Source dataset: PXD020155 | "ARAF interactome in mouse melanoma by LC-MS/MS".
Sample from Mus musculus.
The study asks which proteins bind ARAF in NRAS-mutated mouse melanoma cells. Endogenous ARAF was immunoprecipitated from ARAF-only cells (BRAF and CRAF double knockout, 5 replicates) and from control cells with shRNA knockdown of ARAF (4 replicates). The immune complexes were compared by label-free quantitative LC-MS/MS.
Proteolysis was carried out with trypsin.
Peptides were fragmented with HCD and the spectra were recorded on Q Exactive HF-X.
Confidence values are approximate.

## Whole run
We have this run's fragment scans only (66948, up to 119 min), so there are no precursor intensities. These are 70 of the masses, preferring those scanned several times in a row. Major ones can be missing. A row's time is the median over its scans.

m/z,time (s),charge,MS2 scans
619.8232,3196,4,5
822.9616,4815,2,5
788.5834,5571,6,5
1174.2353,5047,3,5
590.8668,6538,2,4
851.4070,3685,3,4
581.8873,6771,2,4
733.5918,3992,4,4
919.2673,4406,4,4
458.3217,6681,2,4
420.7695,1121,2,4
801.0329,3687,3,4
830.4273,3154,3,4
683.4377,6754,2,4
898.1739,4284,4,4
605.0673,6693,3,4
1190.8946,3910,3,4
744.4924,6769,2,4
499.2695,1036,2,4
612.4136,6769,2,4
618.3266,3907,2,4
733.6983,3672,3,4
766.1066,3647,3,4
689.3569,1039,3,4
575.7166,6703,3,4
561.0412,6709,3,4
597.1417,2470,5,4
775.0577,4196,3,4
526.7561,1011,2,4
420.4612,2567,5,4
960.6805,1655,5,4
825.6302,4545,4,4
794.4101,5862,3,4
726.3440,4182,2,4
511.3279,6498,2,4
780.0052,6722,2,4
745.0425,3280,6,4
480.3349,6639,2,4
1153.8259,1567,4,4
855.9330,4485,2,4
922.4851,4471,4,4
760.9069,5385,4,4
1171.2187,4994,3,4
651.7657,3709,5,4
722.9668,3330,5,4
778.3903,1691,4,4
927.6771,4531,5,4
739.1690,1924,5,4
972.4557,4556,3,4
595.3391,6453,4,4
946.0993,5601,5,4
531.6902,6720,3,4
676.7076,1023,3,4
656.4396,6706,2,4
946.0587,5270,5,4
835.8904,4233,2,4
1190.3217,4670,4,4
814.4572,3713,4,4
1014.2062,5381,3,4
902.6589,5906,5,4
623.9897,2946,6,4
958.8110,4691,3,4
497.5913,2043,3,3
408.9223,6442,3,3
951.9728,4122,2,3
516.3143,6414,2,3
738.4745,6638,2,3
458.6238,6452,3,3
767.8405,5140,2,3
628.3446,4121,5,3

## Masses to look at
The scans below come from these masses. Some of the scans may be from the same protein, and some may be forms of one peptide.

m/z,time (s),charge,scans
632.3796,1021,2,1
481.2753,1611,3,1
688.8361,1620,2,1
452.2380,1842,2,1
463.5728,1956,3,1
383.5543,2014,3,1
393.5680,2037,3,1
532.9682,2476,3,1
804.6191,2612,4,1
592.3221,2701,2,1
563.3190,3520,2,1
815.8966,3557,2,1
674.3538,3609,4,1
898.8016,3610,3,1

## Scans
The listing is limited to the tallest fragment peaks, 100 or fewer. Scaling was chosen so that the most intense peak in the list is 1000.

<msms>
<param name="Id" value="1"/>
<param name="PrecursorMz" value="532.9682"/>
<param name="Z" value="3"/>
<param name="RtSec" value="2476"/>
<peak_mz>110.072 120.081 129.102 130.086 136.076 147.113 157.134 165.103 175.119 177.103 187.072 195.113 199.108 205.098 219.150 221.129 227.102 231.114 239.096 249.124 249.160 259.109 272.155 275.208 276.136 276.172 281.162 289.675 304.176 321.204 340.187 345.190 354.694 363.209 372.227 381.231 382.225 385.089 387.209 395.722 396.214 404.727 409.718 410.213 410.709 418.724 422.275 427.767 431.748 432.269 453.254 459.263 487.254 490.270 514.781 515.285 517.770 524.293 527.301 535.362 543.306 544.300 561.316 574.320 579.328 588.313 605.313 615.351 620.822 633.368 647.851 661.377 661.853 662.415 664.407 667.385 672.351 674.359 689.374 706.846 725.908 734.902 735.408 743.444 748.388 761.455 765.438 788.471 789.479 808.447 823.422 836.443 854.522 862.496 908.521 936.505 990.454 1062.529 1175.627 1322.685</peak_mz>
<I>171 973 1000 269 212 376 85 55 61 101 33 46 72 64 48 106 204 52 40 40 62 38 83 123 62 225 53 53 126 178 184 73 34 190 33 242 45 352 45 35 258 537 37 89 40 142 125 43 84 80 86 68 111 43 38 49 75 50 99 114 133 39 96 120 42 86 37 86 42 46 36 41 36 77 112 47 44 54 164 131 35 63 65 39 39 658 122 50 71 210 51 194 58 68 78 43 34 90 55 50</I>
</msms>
Fragment ions: none made
Sequences that fit: no reliable match

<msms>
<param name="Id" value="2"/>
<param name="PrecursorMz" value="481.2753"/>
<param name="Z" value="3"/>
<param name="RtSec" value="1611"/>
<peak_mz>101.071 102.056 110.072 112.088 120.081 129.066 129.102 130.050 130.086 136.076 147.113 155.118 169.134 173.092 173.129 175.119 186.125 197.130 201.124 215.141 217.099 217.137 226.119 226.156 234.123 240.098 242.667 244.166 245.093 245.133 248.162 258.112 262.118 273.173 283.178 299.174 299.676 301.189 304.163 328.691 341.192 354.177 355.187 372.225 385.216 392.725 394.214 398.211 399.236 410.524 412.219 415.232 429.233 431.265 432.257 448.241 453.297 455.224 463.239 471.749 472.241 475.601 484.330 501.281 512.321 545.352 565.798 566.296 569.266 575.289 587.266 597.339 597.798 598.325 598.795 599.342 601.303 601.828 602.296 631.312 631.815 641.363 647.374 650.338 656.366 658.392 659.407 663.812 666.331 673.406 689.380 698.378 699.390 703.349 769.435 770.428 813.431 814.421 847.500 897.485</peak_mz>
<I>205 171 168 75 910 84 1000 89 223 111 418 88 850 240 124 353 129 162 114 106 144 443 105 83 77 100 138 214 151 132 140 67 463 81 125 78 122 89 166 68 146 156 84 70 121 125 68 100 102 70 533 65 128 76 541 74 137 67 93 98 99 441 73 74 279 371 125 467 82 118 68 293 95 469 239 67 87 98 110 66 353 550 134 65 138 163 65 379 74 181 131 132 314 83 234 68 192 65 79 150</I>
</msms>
Fragment ions: 175.12 -> y1 +R | 304.16 -> y2 +E | 432.26 -> y3 +K | 273.17 -> y4^2+ +I | 673.41 -> y5 +Q | 399.24 -> b3 +LRE | 512.32 -> b4 +I | 641.36 -> b5 +E | 769.44 -> b6 +Q | 385.22 -> b6^2+ | 897.49 -> b7 +Q | 415.23 -> y3-NH3 | 656.37 -> y5-NH3 | 328.69 -> y5-NH3^2+ | 392.73 -> y6-NH3^2+ | 484.33 -> a4 | 475.60 -> p-NH3^3+ | 101.07 -> Q immonium | 102.06 -> E immonium | 112.09 -> R-NH3 immonium
Sequences that fit: {"LREIEQQIKER": 0.99}

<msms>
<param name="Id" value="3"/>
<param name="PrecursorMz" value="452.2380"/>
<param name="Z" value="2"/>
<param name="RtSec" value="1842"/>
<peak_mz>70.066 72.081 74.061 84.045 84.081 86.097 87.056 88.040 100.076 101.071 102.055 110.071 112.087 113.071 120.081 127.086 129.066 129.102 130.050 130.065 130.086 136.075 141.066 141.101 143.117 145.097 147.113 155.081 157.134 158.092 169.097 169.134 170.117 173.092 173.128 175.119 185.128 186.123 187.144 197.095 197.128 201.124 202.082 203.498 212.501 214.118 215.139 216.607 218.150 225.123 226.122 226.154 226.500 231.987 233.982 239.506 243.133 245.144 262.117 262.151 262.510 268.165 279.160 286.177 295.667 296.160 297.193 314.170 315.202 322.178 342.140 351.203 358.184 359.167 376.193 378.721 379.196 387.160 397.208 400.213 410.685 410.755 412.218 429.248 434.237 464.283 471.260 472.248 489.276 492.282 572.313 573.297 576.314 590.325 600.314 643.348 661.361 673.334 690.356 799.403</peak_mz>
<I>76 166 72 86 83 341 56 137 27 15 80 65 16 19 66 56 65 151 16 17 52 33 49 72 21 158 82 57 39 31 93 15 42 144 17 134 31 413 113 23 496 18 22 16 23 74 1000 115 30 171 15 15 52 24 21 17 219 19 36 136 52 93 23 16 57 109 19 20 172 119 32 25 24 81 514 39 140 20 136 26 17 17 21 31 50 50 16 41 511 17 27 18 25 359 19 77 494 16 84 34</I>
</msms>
Fragment ions: 147.11 -> y1 +K | 218.15 -> y2 +A | 315.20 -> y3 +P | 429.25 -> y4 +N | 576.31 -> y5 +F | 690.36 -> y6 +N | 214.12 -> b2 +NV | 129.10 -> y1-H2O | 130.09 -> y1-NH3 | 201.12 -> y2-NH3 | 297.19 -> y3-H2O | 412.22 -> y4-NH3 | 673.33 -> y6-NH3 | 87.06 -> a1 | 186.12 -> a2 | 70.07 -> P immonium | 72.08 -> V immonium | 84.08 -> K-NH3 immonium | 120.08 -> F immonium
Sequences that fit: {"NVNFNPAK": 0.90}
Probable second peptide in the scan: ELATLNSR (2+), giving 175.12 -> y1 | 243.13 -> b2 | 262.15 -> y2 | 314.17 -> b3 | 376.19 -> y3 | 489.28 -> y4 | 590.33 -> y5 | 661.36 -> y6

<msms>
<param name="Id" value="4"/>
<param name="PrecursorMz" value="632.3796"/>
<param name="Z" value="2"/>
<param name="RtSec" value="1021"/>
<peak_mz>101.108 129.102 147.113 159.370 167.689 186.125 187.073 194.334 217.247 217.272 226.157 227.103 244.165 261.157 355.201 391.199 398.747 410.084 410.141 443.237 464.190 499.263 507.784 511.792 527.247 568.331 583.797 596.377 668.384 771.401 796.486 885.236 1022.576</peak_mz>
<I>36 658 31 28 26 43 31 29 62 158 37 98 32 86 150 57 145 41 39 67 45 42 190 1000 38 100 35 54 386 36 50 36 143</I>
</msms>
Fragment ions: 443.24 -> y4 | 668.38 -> y6 +PK | 796.49 -> y7 +K | 398.75 -> y7^2+ | 1022.58 -> y9 +PE | 511.79 -> y9^2+ | 568.33 -> y10^2+ +L | 596.38 -> b5 | 101.11 -> a1 | 226.16 -> internal-KP | 227.10 -> internal-PE | 355.20 -> internal-PEK
Sequences that fit: {"KLPEKPKPNGR": 0.98}

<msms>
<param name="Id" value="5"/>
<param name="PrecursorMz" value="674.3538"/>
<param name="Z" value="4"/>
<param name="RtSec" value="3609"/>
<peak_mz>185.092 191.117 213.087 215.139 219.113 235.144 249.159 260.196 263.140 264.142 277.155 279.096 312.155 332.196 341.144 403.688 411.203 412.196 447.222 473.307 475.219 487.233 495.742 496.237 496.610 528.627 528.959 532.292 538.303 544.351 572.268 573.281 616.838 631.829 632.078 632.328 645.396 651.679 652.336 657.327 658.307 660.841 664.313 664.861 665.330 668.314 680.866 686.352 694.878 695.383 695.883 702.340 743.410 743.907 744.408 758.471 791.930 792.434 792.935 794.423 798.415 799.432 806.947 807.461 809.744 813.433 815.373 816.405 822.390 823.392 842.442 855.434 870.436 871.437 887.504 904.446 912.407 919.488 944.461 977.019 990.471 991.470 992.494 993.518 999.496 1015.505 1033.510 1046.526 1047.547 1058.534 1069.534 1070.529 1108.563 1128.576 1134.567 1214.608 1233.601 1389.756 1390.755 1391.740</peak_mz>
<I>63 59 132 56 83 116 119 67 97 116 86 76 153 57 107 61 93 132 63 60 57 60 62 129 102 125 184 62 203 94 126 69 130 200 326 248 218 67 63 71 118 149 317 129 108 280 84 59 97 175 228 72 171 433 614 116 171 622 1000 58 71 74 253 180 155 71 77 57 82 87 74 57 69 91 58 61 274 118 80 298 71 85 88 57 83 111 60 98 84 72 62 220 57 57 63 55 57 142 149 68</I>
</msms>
Fragment ions: 473.31 -> y4 | 544.35 -> y5 +A | 645.40 -> y6 +T | 758.47 -> y7 +L | 887.50 -> y8 +E | 806.95 -> y14^2+ | 538.30 -> y14^3+ | 977.02 -> y17^2+ +PQD | 651.68 -> y17^3+ | 1058.53 -> y18^2+ +Y | 809.74 -> y21^3+ +PDV | 631.83 -> y22^4+ +P | 904.45 -> b16^2+ | 919.49 -> y16-H2O^2+ | 632.08 -> y22^4+ iso1 | 632.33 -> y22^4+ iso2
Sequences that fit: {"LGPPDVYPQDPKQKEDELTALNVK": 0.90}

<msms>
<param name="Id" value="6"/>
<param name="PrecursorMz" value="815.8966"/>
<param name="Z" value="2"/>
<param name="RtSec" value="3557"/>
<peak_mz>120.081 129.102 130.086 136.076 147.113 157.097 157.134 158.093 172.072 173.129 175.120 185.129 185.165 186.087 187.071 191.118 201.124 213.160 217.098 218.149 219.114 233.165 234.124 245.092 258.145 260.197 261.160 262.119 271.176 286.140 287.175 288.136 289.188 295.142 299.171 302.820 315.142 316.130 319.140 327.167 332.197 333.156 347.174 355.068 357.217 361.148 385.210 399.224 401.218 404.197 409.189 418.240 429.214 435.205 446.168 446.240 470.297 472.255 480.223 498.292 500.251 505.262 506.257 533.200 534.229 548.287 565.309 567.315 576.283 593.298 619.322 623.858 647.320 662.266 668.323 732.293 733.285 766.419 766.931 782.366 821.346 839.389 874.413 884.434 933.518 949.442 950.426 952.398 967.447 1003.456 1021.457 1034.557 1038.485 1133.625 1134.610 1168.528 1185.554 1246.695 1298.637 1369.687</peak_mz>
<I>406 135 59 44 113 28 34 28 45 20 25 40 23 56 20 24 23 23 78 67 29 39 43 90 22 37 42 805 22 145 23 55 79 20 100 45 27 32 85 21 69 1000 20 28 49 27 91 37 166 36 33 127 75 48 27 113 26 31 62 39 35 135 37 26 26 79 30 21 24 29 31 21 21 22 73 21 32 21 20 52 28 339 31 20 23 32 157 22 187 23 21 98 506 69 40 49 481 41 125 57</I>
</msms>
Fragment ions: 147.11 -> y1 +K | 218.15 -> y2 +A | 289.19 -> y3 +A | 505.26 -> y5 +SE | 668.32 -> y6 +Y | 782.37 -> y7 +N | 839.39 -> y8 +G | 967.45 -> y9 +Q | 1038.49 -> y10 +A | 1185.55 -> y11 +F | 1298.64 -> y12 +L | 1369.69 -> y13 +A | 262.12 -> b2 +FN | 333.16 -> b3 +A | 446.24 -> b4 +L | 129.10 -> y1-H2O | 130.09 -> y1-NH3 | 201.12 -> y2-NH3 | 271.18 -> y3-H2O | 949.44 -> y9-H2O | 950.43 -> y9-NH3 | 1021.46 -> y10-NH3 | 1168.53 -> y11-NH3 | 245.09 -> b2-NH3 | 315.14 -> b3-H2O | 316.13 -> b3-NH3 | 429.21 -> b4-NH3 | 576.28 -> b5-NH3 | 647.32 -> b6-NH3 | 234.12 -> a2 | 157.13 -> internal-AL-CO | 158.09 -> internal-NA-CO | 172.07 -> internal-GN | 185.13 -> internal-AL | 186.09 -> internal-NA | 191.12 -> internal-FA-CO | 219.11 -> internal-FA | 233.17 -> internal-LF-CO | 261.16 -> internal-LF | 299.17 -> internal-NAL | 332.20 -> internal-ALF | 347.17 -> internal-FAQ | 120.08 -> F immonium | 136.08 -> Y immonium
Sequences that fit: {"FNALFAQGNYSEAAK": 0.99}

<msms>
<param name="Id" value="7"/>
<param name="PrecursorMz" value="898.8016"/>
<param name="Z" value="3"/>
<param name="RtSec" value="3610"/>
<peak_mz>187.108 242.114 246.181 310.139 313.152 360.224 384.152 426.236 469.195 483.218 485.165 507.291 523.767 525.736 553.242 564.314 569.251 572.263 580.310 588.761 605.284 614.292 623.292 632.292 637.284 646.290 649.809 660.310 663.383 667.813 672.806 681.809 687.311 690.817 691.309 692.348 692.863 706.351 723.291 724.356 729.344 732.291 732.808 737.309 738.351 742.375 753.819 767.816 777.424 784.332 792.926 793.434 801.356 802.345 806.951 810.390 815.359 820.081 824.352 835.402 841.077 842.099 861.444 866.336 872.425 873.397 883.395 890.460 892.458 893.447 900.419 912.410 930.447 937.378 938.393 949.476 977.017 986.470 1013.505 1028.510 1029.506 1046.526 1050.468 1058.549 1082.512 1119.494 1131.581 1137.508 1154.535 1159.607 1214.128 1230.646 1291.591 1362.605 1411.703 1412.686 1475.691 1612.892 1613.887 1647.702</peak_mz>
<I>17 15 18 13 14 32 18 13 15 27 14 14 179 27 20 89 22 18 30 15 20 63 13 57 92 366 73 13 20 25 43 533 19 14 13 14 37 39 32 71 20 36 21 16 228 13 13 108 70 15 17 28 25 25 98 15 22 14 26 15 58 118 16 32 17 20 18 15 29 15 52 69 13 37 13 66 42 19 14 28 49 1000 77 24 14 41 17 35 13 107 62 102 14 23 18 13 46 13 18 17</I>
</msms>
The same neutral mass as scan 5, at another charge and at about the same time. Shared peaks include scan 5's y14^2+, y17^2+ and y18^2+.
Fragment ions: 246.18 -> y2 +VK | 360.22 -> y3 +N | 1131.58 -> y10 | 1612.89 -> y14 | 806.95 -> y14^2+ | 977.02 -> y17^2+ +PQD | 1058.55 -> y18^2+ +Y | 1214.13 -> y21^2+ +PDV | 842.10 -> y22^3+ +P | 742.38 -> b7 | 1082.51 -> b10 +PQD | 949.48 -> b9-H2O | 1613.89 -> y14 iso1
Sequences that fit: {"LGPPDVYPQDPKQKEDELTALNVK": 0.90}

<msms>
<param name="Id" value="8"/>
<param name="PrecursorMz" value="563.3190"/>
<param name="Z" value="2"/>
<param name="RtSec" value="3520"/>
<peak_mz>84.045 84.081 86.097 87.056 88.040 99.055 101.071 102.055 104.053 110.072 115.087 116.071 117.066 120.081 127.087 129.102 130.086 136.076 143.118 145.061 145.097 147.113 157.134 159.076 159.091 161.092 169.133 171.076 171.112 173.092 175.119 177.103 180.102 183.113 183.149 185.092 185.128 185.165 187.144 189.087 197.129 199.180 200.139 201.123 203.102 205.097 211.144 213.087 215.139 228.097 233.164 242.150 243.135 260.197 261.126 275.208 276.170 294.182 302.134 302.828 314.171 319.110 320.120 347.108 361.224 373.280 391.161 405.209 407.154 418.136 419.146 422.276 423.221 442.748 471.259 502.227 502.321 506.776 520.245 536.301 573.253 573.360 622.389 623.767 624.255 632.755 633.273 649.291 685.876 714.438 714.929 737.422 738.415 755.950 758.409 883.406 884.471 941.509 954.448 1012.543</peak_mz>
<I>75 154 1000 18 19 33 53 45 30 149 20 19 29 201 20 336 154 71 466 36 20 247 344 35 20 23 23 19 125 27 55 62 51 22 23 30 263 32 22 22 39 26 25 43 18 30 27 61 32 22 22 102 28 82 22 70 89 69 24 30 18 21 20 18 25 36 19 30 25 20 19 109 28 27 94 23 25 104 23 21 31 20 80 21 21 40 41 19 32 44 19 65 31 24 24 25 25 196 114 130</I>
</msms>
Fragment ions: 147.11 -> y1 +K | 275.21 -> y2 +K | 422.28 -> y3 +F | 622.39 -> y5 +SI | 737.42 -> y6 +D | 442.75 -> y7^2+ +F | 941.51 -> y8 +G | 471.26 -> y8^2+ | 1012.54 -> y9 +A | 506.78 -> y9^2+ | 185.13 -> b2 +IA | 242.15 -> b3 +G | 129.10 -> y1-H2O | 130.09 -> y1-NH3 | 157.13 -> a2 | 177.10 -> internal-GF-CO | 183.11 -> internal-SI-H2O | 201.12 -> internal-SI | 205.10 -> internal-GF | 276.17 -> internal-FK | 391.16 -> internal-AGFD | 407.15 -> internal-GFDS | 84.08 -> K-NH3 immonium | 86.10 -> L/I immonium | 88.04 -> D immonium | 120.08 -> F immonium
Sequences that fit: {"IAGFDSIFKK": 0.99}

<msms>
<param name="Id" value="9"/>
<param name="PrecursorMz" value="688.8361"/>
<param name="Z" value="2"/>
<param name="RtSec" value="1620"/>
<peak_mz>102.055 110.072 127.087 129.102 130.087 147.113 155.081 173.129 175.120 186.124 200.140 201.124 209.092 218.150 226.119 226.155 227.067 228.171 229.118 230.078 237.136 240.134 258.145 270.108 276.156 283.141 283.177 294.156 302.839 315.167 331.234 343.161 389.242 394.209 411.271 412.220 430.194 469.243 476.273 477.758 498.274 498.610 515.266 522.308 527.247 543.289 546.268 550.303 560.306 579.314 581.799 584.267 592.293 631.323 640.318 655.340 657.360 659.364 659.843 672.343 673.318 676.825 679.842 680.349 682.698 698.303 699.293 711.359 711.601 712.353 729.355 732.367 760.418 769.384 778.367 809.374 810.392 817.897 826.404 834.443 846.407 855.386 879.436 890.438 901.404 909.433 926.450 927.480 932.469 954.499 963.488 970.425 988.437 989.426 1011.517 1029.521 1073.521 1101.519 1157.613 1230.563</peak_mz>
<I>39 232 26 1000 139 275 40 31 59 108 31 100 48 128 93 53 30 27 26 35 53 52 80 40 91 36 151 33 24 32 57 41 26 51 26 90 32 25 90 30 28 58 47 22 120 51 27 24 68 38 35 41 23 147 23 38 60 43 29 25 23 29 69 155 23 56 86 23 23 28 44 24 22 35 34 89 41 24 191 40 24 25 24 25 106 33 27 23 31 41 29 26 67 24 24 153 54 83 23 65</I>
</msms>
Fragment ions: 147.11 -> y1 +K | 276.16 -> y2 +E | 389.24 -> y3 +L | 476.27 -> y4 +S | 546.27 -> y9^2+ | 631.32 -> y11^2+ +LG | 229.12 -> b2 +DL | 901.40 -> b8 | 988.44 -> b9 +S | 1101.52 -> b10 +L | 1230.56 -> b11 +E | 129.10 -> y1-H2O | 130.09 -> y1-NH3 | 1073.52 -> y9-H2O | 970.43 -> b9-H2O | 201.12 -> a2 | 258.15 -> a3 | 102.06 -> E immonium
Sequences that fit: {"DLGERQSDSLEK": 0.99}

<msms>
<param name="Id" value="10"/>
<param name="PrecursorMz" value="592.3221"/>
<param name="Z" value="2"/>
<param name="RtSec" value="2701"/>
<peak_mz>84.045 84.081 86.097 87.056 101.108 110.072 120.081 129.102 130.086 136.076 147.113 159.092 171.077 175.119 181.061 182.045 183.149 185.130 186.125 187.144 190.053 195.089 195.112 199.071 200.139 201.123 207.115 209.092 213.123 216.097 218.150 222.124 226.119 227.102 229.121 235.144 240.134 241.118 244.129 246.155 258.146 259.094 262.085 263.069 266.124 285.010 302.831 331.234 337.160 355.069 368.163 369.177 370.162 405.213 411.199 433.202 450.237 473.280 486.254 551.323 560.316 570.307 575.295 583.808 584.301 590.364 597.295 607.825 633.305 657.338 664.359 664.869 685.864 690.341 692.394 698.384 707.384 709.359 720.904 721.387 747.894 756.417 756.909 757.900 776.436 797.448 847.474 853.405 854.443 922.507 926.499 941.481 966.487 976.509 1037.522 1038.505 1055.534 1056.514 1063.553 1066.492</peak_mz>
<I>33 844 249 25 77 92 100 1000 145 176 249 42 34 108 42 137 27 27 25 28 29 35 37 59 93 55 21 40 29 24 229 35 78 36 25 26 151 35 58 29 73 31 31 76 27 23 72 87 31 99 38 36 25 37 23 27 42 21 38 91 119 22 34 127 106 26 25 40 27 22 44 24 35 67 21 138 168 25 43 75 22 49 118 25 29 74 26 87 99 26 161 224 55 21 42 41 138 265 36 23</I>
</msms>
Fragment ions: 147.11 -> y1 +K | 218.15 -> y2 +A | 331.23 -> y3 +L | 551.32 -> y5 +GY | 698.38 -> y6 +F | 797.45 -> y7 +V | 926.50 -> y8 +E | 1055.53 -> y9 +E | 258.15 -> b2 +KE | 486.25 -> b4 +EV | 690.34 -> b6 +FG | 853.41 -> b7 +Y | 966.49 -> b8 +L | 1037.52 -> b9 +A | 129.10 -> y1-H2O | 130.09 -> y1-NH3 | 200.14 -> y2-H2O | 201.12 -> y2-NH3 | 1038.51 -> y9-NH3 | 240.13 -> b2-H2O | 241.12 -> b2-NH3 | 369.18 -> b3-H2O | 370.16 -> b3-NH3 | 337.16 -> b6-NH3^2+ | 101.11 -> a1 | 583.81 -> p-NH3^2+ | 405.21 -> internal-GYLA | 84.05 -> E-H2O immonium | 84.08 -> K-NH3 immonium | 86.10 -> L/I immonium | 120.08 -> F immonium | 136.08 -> Y immonium
Sequences that fit: {"KEEVFGYLAK": 0.99}
Probable second peptide in the scan: KDSFFSNIAR (2+), giving 175.12 -> y1 | 244.13 -> b2 | 246.16 -> y2 | 473.28 -> y4 | 560.32 -> y5 | 707.38 -> y6 | 854.44 -> y7 | 941.48 -> y8

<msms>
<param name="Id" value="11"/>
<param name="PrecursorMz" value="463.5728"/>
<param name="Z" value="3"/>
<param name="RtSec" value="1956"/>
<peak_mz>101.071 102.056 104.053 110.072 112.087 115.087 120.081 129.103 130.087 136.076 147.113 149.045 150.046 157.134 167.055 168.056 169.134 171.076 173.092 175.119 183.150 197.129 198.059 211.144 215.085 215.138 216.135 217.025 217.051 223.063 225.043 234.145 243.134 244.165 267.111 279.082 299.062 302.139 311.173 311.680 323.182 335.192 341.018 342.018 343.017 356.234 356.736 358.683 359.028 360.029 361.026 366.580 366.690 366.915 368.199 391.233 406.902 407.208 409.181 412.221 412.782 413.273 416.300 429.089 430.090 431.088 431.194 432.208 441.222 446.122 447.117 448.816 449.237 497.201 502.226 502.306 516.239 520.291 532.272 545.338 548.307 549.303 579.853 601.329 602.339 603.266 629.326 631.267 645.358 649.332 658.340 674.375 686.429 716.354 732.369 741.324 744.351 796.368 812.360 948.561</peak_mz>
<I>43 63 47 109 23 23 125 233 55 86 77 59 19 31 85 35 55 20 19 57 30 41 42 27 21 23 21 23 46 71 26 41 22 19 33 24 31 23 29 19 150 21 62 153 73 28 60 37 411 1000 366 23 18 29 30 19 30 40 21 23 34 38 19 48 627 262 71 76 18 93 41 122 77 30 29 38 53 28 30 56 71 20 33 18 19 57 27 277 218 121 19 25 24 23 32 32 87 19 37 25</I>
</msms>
Fragment ions: 147.11 -> y1 +K | 234.15 -> y2 +S | 335.19 -> y3 +T | 449.24 -> y4 +N | 548.31 -> y5 +V | 645.36 -> y6 +P | 323.18 -> y6^2+ | 502.23 -> b4 | 631.27 -> b5 +E | 744.35 -> b6 +L | 129.10 -> y1-H2O | 130.09 -> y1-NH3 | 216.14 -> y2-H2O | 432.21 -> y4-NH3 | 716.35 -> a6 | 102.06 -> E immonium | 112.09 -> R-NH3 immonium
Sequences that fit: {"DTREELPVNTSK": 0.99}
Probable second peptide in the scan: MM[+15.9949]EIMTR (2+), giving 175.12 -> y1 | 279.08 -> b2 | 407.21 -> y3 | 520.29 -> y4 | 649.33 -> y5 | 796.37 -> y6

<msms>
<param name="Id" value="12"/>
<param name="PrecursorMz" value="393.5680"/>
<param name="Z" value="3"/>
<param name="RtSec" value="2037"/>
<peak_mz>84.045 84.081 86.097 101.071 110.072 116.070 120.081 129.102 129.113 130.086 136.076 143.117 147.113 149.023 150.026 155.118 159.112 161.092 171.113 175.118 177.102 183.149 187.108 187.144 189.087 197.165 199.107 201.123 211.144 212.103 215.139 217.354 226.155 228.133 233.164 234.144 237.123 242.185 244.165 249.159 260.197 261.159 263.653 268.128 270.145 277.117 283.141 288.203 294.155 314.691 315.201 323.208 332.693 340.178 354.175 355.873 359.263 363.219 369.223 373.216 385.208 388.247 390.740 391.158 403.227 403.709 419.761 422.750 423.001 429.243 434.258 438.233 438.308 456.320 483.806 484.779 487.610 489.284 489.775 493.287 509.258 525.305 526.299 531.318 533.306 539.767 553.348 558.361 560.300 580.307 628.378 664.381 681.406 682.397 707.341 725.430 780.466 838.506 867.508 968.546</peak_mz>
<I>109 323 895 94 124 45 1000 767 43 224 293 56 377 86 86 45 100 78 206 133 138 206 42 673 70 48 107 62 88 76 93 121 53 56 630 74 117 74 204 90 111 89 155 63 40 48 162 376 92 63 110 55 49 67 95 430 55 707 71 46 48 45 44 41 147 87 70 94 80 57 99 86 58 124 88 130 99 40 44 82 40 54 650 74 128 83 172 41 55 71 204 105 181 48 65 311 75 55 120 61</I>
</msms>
Fragment ions: 147.11 -> y1 +K | 260.20 -> y2 +L | 359.26 -> y3 +V | 553.35 -> y5 +GH | 681.41 -> y6 +Q | 780.47 -> y7 +V | 390.74 -> y7^2+ | 867.51 -> y8 +S | 434.26 -> y8^2+ | 968.55 -> y9 +T | 484.78 -> y9^2+ | 533.31 -> y10^2+ +P | 355.87 -> y10^3+ | 211.14 -> b2 +LP | 129.10 -> y1-H2O | 130.09 -> y1-NH3 | 242.19 -> y2-H2O | 664.38 -> y6-NH3 | 332.69 -> y6-NH3^2+ | 183.15 -> a2 | 294.16 -> internal-GHV | 385.21 -> internal-PTSV | 84.05 -> Q-NH3 immonium | 84.08 -> K-NH3 immonium | 86.10 -> L/I immonium | 101.07 -> Q immonium | 110.07 -> H immonium
Sequences that fit: {"LPTSVQGHVLK": 0.99}
Probable second peptide in the scan: TLKLPPKDLR (3+), giving 175.12 -> y1 | 215.14 -> b2 | 288.20 -> y2 | 403.23 -> y3 | 456.32 -> b4 | 628.38 -> y5 | 725.43 -> y6

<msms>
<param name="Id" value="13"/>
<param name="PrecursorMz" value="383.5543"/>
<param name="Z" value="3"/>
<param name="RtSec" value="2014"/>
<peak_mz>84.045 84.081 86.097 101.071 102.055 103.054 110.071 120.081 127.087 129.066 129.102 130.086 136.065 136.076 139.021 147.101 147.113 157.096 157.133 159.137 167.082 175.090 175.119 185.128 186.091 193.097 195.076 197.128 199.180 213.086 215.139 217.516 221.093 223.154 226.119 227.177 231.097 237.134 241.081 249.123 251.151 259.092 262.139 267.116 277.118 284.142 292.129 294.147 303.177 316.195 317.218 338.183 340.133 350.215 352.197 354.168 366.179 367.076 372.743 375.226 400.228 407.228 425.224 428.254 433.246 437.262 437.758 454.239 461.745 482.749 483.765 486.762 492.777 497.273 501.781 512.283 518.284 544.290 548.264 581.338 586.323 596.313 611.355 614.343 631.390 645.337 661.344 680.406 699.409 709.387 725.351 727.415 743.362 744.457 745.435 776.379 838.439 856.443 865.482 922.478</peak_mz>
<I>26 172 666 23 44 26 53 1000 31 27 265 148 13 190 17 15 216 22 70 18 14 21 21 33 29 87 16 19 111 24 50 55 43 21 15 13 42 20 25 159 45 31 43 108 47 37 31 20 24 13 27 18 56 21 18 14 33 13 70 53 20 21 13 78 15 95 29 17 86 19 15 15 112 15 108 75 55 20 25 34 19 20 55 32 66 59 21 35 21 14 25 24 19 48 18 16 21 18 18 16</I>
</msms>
Fragment ions: 147.11 -> y1 +K | 922.48 -> y7 | 461.75 -> y7^2+ | 518.28 -> y8^2+ +I | 227.18 -> b2 +LI | 631.39 -> b5 +FEK | 316.20 -> b5^2+ | 865.48 -> b7 +FS | 433.25 -> b7^2+ | 501.78 -> b8^2+ +H | 129.10 -> y1-H2O | 130.09 -> y1-NH3 | 492.78 -> b8-H2O^2+ | 199.18 -> a2 | 249.12 -> internal-FE-CO | 277.12 -> internal-FE | 84.05 -> E-H2O immonium | 84.08 -> K-NH3 immonium | 86.10 -> L/I immonium | 102.06 -> E immonium | 110.07 -> H immonium | 120.08 -> F immonium
Sequences that fit: {"LIFEKFSHK": 0.90}

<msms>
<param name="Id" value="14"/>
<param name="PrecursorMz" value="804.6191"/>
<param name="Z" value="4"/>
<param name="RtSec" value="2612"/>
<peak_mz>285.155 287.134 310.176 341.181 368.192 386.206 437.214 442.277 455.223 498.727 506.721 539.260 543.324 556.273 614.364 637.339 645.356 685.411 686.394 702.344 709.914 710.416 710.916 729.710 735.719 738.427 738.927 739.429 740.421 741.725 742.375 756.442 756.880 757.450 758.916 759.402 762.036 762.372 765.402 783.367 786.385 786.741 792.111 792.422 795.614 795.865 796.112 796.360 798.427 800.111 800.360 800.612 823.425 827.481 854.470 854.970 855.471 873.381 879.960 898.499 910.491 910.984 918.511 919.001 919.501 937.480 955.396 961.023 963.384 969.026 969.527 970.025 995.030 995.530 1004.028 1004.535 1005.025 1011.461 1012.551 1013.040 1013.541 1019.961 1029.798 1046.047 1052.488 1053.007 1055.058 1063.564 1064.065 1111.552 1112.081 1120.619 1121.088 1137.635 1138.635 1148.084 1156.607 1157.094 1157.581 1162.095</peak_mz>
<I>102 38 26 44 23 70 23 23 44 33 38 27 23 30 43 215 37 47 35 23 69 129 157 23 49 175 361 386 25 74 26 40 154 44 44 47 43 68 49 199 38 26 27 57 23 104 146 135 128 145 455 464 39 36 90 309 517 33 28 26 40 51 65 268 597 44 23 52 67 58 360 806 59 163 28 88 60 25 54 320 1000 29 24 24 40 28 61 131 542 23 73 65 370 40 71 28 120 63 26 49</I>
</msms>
Fragment ions: 645.36 -> y6 | 637.34 -> y11^2+ | 823.43 -> y14^2+ +EKD | 879.96 -> y15^2+ +L | 937.48 -> y16^2+ +D | 1029.80 -> y27^3+ | 740.42 -> y7-H2O | 963.38 -> b17-NH3^2+ | 287.13 -> a3 | 800.11 -> p-H2O^4+ | 800.36 -> p-NH3^4+ | 800.61 -> p-NH3^4+ iso1
Sequences that fit: {"QGEDNSHTQDTEDLEKDTREELPVNTSK": 0.90}

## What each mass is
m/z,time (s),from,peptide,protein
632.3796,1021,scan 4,KLPEKPKPNGR,Mtdh
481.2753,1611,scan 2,LREIEQQIKER,Med12
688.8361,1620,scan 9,DLGERQSDSLEK,Med12
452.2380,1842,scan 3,NVNFNPAK,Med12
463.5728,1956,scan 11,DTREELPVNTSK,Mtdh
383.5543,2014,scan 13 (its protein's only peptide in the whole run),LIFEKFSHK,Prkdc (rests on one peptide)
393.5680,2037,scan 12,LPTSVQGHVLK,Med12
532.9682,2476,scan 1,unlabelled,-
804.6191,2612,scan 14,QGEDNSHTQDTEDLEKDTREELPVNTSK,Mtdh
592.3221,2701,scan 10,KEEVFGYLAK,Med12
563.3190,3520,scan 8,IAGFDSIFKK,Med12
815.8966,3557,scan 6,FNALFAQGNYSEAAK,Cltc
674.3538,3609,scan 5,LGPPDVYPQDPKQKEDELTALNVK,Med12
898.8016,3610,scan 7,LGPPDVYPQDPKQKEDELTALNVK,Med12

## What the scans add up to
- Scans 2, 3, 5, 7, 8, 9, 10 and 12: 7 peptides of Mediator of RNA polymerase II transcription subunit 12 (Med12, A2AGH6). These scans cover residues 19-42, 61-68, 139-148, 422-432, 1436-1446, 1624-1635 and 1666-1675 of its 2190 residues.
- Scans 4, 11 and 14: 3 peptides of Protein LYRIC (Mtdh, Q80WJ7). These scans cover residues 120-130 and 449-476 of its 579 residues.